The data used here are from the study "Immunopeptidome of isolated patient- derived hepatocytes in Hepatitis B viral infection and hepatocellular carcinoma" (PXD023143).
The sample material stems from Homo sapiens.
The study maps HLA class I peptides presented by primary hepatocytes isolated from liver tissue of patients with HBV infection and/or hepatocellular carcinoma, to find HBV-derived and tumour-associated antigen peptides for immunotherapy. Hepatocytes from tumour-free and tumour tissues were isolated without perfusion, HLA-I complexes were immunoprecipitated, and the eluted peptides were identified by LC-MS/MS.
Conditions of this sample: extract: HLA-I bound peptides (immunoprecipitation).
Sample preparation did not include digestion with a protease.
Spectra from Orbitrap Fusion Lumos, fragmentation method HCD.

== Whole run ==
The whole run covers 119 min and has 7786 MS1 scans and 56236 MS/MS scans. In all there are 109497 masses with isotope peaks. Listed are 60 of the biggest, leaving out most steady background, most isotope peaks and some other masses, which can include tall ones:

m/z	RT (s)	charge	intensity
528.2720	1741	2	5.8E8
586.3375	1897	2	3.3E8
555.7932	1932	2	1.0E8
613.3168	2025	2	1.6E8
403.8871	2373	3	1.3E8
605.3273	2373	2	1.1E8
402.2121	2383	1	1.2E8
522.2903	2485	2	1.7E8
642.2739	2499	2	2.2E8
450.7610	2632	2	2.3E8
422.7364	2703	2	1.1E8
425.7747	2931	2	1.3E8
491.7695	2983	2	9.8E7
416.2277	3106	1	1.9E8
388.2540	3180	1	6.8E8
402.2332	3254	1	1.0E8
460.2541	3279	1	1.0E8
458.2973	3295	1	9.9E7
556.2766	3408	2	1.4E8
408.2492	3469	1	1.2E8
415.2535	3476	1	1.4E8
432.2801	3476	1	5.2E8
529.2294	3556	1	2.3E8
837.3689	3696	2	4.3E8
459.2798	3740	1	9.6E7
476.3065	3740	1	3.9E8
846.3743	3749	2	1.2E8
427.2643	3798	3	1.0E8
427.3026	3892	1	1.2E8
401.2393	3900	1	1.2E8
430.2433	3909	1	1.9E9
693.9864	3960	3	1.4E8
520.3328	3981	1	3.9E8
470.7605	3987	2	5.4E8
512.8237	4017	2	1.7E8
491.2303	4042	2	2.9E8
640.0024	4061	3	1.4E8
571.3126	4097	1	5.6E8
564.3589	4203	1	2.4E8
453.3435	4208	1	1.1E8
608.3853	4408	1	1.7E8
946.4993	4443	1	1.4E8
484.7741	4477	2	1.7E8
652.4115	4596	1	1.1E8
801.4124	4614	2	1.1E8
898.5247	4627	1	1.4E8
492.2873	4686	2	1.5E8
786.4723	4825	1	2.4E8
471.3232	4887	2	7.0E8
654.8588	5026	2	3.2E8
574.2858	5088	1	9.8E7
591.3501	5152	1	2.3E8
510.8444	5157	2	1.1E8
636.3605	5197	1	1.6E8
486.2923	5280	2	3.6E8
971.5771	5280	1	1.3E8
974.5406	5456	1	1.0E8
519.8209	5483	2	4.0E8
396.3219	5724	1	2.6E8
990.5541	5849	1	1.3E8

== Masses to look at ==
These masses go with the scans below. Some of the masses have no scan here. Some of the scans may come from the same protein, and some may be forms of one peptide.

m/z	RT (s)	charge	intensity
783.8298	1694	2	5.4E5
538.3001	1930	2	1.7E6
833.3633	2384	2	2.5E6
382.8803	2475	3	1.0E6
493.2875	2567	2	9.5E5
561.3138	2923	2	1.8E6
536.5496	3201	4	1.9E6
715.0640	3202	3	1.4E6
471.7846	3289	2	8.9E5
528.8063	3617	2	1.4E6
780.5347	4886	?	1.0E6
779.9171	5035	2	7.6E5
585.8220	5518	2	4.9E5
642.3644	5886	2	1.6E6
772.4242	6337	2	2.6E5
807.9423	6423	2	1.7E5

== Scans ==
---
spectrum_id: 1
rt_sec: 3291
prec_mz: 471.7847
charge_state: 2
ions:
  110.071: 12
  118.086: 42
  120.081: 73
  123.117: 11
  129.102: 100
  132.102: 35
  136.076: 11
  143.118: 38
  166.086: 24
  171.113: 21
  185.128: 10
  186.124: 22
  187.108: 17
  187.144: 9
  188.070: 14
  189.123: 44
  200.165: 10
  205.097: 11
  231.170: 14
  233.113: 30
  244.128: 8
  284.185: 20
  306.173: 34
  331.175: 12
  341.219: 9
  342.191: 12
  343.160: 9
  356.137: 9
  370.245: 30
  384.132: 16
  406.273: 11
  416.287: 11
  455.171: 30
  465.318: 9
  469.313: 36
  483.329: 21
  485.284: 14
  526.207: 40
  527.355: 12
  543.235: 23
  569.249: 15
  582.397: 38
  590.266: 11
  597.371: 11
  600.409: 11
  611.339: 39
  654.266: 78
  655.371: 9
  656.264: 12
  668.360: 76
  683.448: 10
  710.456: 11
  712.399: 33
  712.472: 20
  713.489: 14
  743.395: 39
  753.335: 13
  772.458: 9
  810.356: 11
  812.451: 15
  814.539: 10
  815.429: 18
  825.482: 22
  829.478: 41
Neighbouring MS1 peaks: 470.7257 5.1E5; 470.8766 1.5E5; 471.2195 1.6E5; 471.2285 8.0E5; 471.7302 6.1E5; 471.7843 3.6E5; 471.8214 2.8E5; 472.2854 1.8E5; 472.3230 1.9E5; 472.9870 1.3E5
Marked peaks: 118.086 -> y1; 233.113 -> y2; 772.458 -> y7; 829.478 -> y8; 171.113 -> b2; 370.245 -> b4; 483.329 -> b5; 582.397 -> b6; 710.456 -> b7; 825.482 -> b8; 343.160 -> y3-H2O; 812.451 -> y8-NH3; 465.318 -> b5-H2O; 143.118 -> a2; 341.219 -> internal LVQ; 469.313 -> internal KLVQ
Suggested sequence: IGAKLVQDV
Reliability: 99%
Lower-ranked matches: -

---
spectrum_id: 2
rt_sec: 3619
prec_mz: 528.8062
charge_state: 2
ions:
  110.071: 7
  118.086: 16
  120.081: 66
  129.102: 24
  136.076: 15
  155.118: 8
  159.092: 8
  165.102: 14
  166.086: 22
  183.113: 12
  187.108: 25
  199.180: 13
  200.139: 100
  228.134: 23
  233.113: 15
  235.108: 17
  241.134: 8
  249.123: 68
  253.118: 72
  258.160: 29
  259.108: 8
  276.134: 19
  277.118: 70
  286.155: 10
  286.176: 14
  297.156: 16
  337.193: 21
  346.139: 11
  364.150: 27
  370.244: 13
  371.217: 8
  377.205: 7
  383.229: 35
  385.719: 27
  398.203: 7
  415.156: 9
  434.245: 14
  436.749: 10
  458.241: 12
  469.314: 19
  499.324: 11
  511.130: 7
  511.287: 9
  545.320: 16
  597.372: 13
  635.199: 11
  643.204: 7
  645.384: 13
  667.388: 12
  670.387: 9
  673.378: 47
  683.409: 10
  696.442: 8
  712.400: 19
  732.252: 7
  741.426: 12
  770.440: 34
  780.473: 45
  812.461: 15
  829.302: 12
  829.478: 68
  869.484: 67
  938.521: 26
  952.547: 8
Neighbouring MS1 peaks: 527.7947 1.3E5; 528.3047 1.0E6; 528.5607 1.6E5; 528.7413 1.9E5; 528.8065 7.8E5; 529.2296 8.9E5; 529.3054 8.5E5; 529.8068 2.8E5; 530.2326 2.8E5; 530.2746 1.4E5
Compared with scan 1, the neutral mass is about 114.04 Da heavier. Shared peaks include scan 1's y1, y2 and y8. Shifted by that mass: that scan's b5 to 597.372 (b6 here), b6 to 696.442 (b7 here).
Marked peaks: 118.086 -> y1; 233.113 -> y2; 829.478 -> y8; 228.134 -> b2; 597.372 -> b6; 696.442 -> b7; 683.409 -> y6-H2O; 200.139 -> a2
Suggested sequence: NIGAKLVQDV
Reliability: 99%
Lower-ranked matches: -

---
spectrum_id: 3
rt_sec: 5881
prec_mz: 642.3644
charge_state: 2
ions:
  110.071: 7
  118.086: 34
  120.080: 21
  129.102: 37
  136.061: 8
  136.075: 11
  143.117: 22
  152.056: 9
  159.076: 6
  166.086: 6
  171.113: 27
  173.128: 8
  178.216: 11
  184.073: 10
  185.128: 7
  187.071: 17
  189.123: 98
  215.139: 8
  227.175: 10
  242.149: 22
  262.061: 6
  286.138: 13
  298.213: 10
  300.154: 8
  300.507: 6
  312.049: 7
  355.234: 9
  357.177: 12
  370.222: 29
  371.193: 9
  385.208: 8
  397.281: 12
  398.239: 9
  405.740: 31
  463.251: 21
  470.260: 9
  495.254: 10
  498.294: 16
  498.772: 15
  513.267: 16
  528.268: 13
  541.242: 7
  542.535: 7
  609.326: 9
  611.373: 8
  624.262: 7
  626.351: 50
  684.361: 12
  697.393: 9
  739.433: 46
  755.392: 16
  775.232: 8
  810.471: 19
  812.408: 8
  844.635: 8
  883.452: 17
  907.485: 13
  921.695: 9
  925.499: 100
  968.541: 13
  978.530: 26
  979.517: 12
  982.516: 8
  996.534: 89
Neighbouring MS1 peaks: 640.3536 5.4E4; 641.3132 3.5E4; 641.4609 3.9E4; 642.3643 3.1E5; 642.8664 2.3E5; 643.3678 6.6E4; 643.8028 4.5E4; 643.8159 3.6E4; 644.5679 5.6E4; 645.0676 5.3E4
Marked peaks: 118.086 -> y1; 189.123 -> y2; 242.149 -> b2; 398.239 -> b4; 513.267 -> b5; 626.351 -> b6; 739.433 -> b7; 810.471 -> b8; 925.499 -> b9; 996.534 -> b10; 171.113 -> y2-H2O; 495.254 -> b5-H2O; 609.326 -> b6-NH3; 907.485 -> b9-H2O; 978.530 -> b10-H2O; 979.517 -> b10-NH3; 968.541 -> a10; 159.076 -> internal AD-CO; 185.128 -> internal LA; 187.071 -> internal AD; 227.175 -> internal LL; 286.138 -> internal DAV; 298.213 -> internal LLA; 300.154 -> internal LAD; 357.177 -> internal ADAV; 371.193 -> internal LADA; 385.208 -> internal GVDL
Suggested sequence: LQGVDLLADAVAV
Reliability: 99%
Lower-ranked matches: -

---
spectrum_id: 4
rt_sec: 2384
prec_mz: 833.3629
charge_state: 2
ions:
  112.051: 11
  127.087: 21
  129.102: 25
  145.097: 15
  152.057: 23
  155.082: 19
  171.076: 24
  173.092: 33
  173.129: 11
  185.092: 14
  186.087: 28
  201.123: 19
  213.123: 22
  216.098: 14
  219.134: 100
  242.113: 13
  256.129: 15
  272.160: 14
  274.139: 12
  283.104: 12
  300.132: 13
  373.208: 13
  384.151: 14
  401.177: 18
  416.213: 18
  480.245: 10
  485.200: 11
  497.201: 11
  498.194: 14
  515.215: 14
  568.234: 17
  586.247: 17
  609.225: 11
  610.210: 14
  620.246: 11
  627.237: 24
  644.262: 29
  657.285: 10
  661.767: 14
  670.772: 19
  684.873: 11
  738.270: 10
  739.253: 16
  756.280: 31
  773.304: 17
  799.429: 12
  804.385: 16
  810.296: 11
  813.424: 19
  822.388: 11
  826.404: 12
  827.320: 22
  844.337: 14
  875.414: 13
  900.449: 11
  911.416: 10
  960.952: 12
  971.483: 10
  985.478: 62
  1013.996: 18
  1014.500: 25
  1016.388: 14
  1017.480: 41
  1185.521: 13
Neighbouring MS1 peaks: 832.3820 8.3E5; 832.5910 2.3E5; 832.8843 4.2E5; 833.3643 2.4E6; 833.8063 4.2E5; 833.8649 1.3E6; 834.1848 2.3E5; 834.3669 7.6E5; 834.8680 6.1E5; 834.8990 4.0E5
Marked peaks: 219.134 -> y2; 822.388 -> y9; 186.087 -> b2; 300.132 -> b3; 401.177 -> b4; 515.215 -> b5; 644.262 -> b6; 773.304 -> b7; 844.337 -> b8; 1016.388 -> b10; 201.123 -> y2-H2O; 272.160 -> y3-H2O; 373.208 -> y4-H2O; 875.414 -> y10-H2O; 283.104 -> b3-NH3; 384.151 -> b4-NH3; 498.194 -> b5-NH3; 627.237 -> b6-NH3; 756.280 -> b7-NH3; 827.320 -> b8-NH3; 256.129 -> internal TTA-H2O; 274.139 -> internal TTA
Suggested sequence: ANNTNEEAGDGTTTATV
Reliability: 98%
Lower-ranked matches: -

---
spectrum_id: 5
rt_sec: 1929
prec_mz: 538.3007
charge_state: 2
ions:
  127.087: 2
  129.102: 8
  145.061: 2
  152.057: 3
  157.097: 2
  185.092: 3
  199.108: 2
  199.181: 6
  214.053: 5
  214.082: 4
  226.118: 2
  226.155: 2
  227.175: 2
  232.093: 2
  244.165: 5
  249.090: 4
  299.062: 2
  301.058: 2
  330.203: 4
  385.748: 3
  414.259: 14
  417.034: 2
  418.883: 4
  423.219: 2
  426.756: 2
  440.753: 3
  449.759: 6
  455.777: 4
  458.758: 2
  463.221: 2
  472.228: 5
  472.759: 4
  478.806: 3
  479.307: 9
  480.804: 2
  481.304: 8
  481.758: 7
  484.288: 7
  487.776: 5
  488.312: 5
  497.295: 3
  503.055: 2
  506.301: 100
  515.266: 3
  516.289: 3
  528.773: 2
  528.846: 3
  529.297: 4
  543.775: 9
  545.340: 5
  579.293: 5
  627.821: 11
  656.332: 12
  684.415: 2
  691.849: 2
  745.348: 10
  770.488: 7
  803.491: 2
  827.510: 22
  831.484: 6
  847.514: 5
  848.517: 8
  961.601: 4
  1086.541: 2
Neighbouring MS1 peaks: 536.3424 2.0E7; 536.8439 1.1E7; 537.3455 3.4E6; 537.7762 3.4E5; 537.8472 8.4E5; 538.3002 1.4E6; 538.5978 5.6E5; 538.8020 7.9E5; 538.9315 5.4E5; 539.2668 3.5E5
Marked peaks: 545.340 -> y5; 770.488 -> y7; 385.748 -> y7++; 827.510 -> y8; 414.259 -> y8++; 487.776 -> y9++; 249.090 -> b2; 423.219 -> b8++; 455.777 -> y9-CH4SO++; 185.092 -> b2-CH4SO; 506.301 -> p-CH4SO++; 529.297 -> p-H2O++
Suggested sequence: TM[Oxidation]GPKGRTVI
Reliability: 99%
Lower-ranked matches: -

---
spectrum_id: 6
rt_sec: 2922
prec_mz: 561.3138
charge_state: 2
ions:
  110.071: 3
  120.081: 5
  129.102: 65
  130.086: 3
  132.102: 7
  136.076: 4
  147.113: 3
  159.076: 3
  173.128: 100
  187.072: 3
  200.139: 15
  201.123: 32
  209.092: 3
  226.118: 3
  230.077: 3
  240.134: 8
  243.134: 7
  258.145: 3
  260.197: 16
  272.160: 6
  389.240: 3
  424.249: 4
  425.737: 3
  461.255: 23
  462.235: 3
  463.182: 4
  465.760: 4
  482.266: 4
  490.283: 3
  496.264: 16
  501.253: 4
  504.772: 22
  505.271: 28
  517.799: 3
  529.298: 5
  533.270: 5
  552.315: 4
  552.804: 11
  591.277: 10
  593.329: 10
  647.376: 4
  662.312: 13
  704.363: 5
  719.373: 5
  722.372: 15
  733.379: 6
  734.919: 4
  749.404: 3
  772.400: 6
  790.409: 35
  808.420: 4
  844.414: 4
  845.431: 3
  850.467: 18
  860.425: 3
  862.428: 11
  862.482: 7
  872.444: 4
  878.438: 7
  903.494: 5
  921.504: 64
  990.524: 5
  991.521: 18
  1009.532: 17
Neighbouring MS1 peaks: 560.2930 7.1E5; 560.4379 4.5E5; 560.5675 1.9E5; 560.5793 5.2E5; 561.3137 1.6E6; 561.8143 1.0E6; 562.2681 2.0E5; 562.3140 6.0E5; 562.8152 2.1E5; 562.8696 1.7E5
Marked peaks: 132.102 -> y1; 260.197 -> y2; 389.240 -> y3; 593.329 -> y5; 722.372 -> y6; 850.467 -> y7; 425.737 -> y7++; 921.504 -> y8; 461.255 -> y8++; 517.799 -> y9++; 201.123 -> b2; 272.160 -> b3; 529.298 -> b5; 862.428 -> b8; 990.524 -> b9; 704.363 -> y6-H2O; 903.494 -> y8-H2O; 844.414 -> b8-H2O; 173.128 -> a2; 552.804 -> p-NH3++; 159.076 -> internal EG-CO; 187.072 -> internal EG; 200.139 -> internal AK; 240.134 -> internal KE-H2O; 258.145 -> internal KE; 462.235 -> internal KEGF; 463.182 -> internal EGFE; 120.081 -> F immonium
Suggested sequence: SIAKEGFEKI
Reliability: 99%
Lower-ranked matches: -

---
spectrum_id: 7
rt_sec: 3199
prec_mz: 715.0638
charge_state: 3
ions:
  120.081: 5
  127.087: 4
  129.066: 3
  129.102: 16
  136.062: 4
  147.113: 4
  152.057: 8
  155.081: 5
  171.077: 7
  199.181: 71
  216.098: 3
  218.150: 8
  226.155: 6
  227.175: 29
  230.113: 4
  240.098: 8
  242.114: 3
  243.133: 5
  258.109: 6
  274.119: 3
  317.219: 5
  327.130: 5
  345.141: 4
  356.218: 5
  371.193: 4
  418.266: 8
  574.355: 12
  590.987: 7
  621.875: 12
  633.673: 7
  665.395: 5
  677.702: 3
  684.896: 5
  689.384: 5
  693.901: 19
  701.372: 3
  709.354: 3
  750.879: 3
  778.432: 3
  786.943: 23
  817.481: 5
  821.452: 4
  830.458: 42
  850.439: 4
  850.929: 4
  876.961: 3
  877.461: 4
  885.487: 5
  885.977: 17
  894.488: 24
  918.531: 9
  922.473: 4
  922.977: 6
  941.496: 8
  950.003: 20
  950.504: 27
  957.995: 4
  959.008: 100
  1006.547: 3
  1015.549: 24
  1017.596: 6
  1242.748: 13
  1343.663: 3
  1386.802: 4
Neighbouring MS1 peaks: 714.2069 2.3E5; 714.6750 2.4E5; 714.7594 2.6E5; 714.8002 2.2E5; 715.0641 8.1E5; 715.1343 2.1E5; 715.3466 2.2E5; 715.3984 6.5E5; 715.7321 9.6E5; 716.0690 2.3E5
Marked peaks: 147.113 -> y1; 218.150 -> y2; 317.219 -> y3; 418.266 -> y4; 574.355 -> y6; 689.384 -> y7; 817.481 -> y8; 918.531 -> y9; 1017.596 -> y10; 1242.748 -> y12; 621.875 -> y12++; 665.395 -> y13++; 1386.802 -> y14; 693.901 -> y14++; 786.943 -> y15++; 830.458 -> y16++; 894.488 -> y17++; 959.008 -> y18++; 1015.549 -> y19++; 227.175 -> b2; 356.218 -> b3; 129.102 -> y1-H2O; 684.896 -> y14-H2O++; 778.432 -> y15-NH3++; 821.452 -> y16-H2O++; 885.487 -> y17-H2O++; 885.977 -> y17-NH3++; 950.003 -> y18-H2O++; 950.504 -> y18-NH3++; 1006.547 -> y19-H2O++; 199.181 -> a2; 216.098 -> internal QS; 226.155 -> internal PK; 230.113 -> internal EQ-CO; 240.098 -> internal EQ-H2O; 242.114 -> internal GSP; 243.133 -> internal IE; 258.109 -> internal EQ; 274.119 -> internal SW; 327.130 -> internal EQS-H2O; 345.141 -> internal EQS; 371.193 -> internal IEQ
Suggested sequence: IIEQSWGSPKVTKDGVTVAK
Reliability: 99%
Lower-ranked matches: -

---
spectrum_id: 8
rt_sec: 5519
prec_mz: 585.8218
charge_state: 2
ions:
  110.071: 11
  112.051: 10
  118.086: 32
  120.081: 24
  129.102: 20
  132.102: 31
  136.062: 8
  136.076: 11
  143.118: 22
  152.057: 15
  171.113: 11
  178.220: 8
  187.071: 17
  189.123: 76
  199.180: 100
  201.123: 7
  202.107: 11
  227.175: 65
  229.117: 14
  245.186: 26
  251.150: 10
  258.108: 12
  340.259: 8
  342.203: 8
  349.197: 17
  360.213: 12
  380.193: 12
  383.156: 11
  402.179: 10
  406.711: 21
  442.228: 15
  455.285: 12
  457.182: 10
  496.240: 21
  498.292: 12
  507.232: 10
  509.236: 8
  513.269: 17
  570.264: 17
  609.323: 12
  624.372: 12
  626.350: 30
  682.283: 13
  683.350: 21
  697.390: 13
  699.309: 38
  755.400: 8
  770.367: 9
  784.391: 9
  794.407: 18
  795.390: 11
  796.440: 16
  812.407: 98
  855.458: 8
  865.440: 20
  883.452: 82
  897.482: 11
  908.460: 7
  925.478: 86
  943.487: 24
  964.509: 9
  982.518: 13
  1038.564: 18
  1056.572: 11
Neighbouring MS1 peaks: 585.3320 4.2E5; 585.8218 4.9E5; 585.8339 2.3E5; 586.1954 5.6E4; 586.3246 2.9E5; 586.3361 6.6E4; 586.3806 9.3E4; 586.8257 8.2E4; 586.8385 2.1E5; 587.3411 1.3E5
Relative to scan 3, the neutral mass is about 113.09 Da lighter. The peaks in common include scan 3's y1 and y2. Moved by the same mass: that scan's b6 to 513.269 (b5 here), b7 to 626.350 (b6 here), b8 to 697.390 (b7 here), b9 to 812.407 (b8 here), b10 to 883.452 (b9 here).
Marked peaks: 118.086 -> y1; 189.123 -> y2; 513.269 -> b5; 626.350 -> b6; 697.390 -> b7; 812.407 -> b8; 883.452 -> b9; 982.518 -> b10; 171.113 -> y2-H2O; 383.156 -> b4-NH3; 496.240 -> b5-NH3; 609.323 -> b6-NH3; 794.407 -> b8-H2O; 795.390 -> b8-NH3; 865.440 -> b9-H2O; 964.509 -> b10-H2O; 855.458 -> a9; 258.108 -> internal ADA; 342.203 -> internal DLL
Suggested sequence: QGVDLLADAVAV
Reliability: 99%
Lower-ranked matches: -

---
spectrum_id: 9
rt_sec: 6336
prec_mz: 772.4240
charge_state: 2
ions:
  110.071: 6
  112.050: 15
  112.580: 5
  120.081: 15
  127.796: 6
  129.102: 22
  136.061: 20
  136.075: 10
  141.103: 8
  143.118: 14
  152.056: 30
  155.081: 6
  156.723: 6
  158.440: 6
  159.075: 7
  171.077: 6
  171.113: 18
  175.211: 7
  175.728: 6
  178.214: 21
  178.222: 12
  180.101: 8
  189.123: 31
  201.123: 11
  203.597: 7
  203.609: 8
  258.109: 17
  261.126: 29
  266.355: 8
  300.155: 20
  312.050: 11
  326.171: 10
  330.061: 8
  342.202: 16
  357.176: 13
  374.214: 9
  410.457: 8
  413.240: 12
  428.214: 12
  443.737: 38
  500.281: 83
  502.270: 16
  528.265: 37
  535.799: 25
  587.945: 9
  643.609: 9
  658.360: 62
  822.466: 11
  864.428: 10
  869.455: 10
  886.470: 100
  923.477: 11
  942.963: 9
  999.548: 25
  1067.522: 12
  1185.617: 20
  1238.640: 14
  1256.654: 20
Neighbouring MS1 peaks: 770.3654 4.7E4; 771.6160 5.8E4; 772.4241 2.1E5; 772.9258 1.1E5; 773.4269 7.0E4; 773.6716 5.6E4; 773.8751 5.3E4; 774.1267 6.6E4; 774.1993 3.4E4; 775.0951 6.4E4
Against scan 3, the neutral mass is about 260.12 Da heavier. Shared peaks include scan 3's y2. Moved by the same mass: that scan's b2 to 502.270 (b4 here), b4 to 658.360 (b6 here), b6 to 886.470 (b8 here), b7 to 999.548 (b9 here), b9 to 1185.617 (b11 here).
Marked peaks: 189.123 -> y2; 261.126 -> b2; 374.214 -> b3; 502.270 -> b4; 658.360 -> b6; 886.470 -> b8; 999.548 -> b9; 1185.617 -> b11; 1256.654 -> b12; 171.113 -> y2-H2O; 822.466 -> b8-CH4SO; 1238.640 -> b12-H2O; 258.109 -> internal ADA; 300.155 -> internal LAD; 342.202 -> internal DLL; 357.176 -> internal ADAV; 413.240 -> internal DLLA
Suggested sequence: LM[Oxidation]LQGVDLLADAVAV
Reliability: 99%
Lower-ranked matches: -

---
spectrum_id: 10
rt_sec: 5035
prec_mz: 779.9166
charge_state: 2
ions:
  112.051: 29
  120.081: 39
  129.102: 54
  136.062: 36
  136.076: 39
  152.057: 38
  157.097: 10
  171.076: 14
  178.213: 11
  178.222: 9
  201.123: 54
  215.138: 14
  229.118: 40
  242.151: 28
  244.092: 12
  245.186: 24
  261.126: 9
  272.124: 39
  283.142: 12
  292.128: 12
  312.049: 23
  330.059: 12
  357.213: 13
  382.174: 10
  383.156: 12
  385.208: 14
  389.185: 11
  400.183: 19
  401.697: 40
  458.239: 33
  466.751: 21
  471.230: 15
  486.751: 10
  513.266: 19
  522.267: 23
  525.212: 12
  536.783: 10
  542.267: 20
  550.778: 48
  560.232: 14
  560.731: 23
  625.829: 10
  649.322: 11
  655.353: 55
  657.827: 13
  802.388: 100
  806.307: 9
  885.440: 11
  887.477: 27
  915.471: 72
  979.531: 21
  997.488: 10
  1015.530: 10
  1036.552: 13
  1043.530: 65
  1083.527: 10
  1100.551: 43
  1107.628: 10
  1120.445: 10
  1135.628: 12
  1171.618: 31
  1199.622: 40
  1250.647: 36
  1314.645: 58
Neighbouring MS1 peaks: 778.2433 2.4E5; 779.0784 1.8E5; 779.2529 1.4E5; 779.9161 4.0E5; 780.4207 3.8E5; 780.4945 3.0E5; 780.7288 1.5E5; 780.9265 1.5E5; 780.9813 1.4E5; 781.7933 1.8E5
Marked peaks: 245.186 -> y2; 244.092 -> b3; 471.230 -> b5; 542.267 -> b6; 655.353 -> b7; 802.388 -> b8; 401.697 -> b8++; 915.471 -> b9; 458.239 -> b9++; 1043.530 -> b10; 522.267 -> b10++; 1100.551 -> b11; 550.778 -> b11++; 1199.622 -> b12; 1314.645 -> b13; 657.827 -> b13++; 979.531 -> b10-CH4SO; 513.266 -> b10-H2O++; 1036.552 -> b11-CH4SO; 1083.527 -> b11-NH3; 1135.628 -> b12-CH4SO; 1250.647 -> b13-CH4SO; 887.477 -> a9; 1015.530 -> a10; 1171.618 -> a12; 129.102 -> internal GV-CO; 157.097 -> internal GV; 201.123 -> internal DL-CO; 229.118 -> internal DL; 242.151 -> internal LQ; 261.126 -> internal LM[Oxidation]; 272.124 -> internal GVD; 385.208 -> internal GVDL; 389.185 -> internal M[Oxidation]LQ; 400.183 -> internal QGVD
Suggested sequence: GADARALM[Oxidation]LQGVDLL
Reliability: 99%
Lower-ranked matches: -

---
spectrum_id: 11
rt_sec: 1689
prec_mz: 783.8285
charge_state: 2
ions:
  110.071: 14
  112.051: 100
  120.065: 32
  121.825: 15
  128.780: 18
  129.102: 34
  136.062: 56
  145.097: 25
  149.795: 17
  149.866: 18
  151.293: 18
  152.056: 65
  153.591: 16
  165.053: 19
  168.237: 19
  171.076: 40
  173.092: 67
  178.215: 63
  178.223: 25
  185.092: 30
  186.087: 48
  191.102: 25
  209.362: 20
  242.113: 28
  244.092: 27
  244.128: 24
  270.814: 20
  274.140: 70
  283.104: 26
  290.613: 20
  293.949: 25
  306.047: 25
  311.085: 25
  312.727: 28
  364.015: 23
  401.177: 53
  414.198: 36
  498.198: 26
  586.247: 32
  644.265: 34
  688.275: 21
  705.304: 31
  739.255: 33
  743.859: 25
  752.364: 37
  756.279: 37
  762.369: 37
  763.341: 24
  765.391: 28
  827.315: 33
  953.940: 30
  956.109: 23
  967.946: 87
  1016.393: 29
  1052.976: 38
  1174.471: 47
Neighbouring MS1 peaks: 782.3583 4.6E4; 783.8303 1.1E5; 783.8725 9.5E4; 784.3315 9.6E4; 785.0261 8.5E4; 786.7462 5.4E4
Compared with scan 4, the neutral mass is about 99.07 Da lighter. The peaks in common include that scan's b2, b4, b6 and b10. Shifted by that mass: scan 4's y2 to 120.065 (y1 here).
Marked peaks: 120.065 -> y1; 191.102 -> y2; 186.087 -> b2; 401.177 -> b4; 644.265 -> b6; 1016.393 -> b10; 1174.471 -> b12; 173.092 -> y2-H2O; 274.140 -> y3-H2O; 705.304 -> y8-H2O; 283.104 -> b3-NH3; 498.198 -> b5-NH3; 756.279 -> b7-NH3; 827.315 -> b8-NH3; 244.092 -> internal AGD
Suggested sequence: ANNTNEEAGDGTTTAT
Reliability: 90%
Lower-ranked matches: -

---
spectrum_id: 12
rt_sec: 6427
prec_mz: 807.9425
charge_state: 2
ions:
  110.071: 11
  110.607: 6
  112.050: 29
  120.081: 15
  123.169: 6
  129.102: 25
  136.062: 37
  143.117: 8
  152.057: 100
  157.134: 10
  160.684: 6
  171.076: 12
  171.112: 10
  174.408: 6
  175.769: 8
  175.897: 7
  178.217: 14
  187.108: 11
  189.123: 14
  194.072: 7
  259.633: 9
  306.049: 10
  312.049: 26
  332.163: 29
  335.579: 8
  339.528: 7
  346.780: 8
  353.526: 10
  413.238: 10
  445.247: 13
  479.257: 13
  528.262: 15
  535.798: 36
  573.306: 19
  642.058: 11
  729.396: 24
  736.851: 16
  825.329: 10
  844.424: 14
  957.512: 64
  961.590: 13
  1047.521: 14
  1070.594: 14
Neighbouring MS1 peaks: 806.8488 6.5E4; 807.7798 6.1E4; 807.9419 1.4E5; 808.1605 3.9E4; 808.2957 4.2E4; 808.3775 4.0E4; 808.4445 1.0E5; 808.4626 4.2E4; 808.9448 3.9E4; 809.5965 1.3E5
Against scan 9, this peptide measures about 71.04 Da heavier. The peaks in common include that scan's y2. Moved by the same mass: scan 9's b2 to 332.163 (b3 here), b3 to 445.247 (b4 here), b4 to 573.306 (b5 here), b6 to 729.396 (b7 here), b8 to 957.512 (b9 here).
Marked peaks: 189.123 -> y2; 332.163 -> b3; 445.247 -> b4; 573.306 -> b5; 729.396 -> b7; 844.424 -> b8; 957.512 -> b9; 1070.594 -> b10; 171.112 -> y2-H2O; 157.134 -> a2; 413.238 -> internal DLLA
Suggested sequence: ALM[Oxidation]LQGVDLLADAVAV
Reliability: 99%
Lower-ranked matches: -

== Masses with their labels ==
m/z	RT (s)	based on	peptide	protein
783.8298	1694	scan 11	ANNTNEEAGDGTTTAT	HSPD1
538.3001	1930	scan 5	TM[Oxidation]GPKGRTVI	HSPD1
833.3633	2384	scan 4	ANNTNEEAGDGTTTATV	HSPD1
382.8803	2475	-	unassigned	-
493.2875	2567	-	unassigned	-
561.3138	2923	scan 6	SIAKEGFEKI	HSPD1
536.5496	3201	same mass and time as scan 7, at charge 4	IIEQSWGSPKVTKDGVTVAK	HSPD1
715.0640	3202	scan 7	IIEQSWGSPKVTKDGVTVAK	HSPD1
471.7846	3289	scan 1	IGAKLVQDV	HSPD1
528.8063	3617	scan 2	NIGAKLVQDV	HSPD1
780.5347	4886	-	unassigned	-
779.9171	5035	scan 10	GADARALM[Oxidation]LQGVDLL	HSPD1
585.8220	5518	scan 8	QGVDLLADAVAV	HSPD1
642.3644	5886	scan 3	LQGVDLLADAVAV	HSPD1
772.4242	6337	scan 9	LM[Oxidation]LQGVDLLADAVAV	HSPD1
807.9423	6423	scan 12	ALM[Oxidation]LQGVDLLADAVAV	HSPD1

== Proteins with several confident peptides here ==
- Scans 1, 2, 3, 4, 5, 6, 7, 8, 9, 10, 11 and 12: 12 peptides of 60 kDa heat shock protein, mitochondrial (HSPD1, P10809). These scans cover residues 33-82, 92-118 and 122-131 of its 573 residues.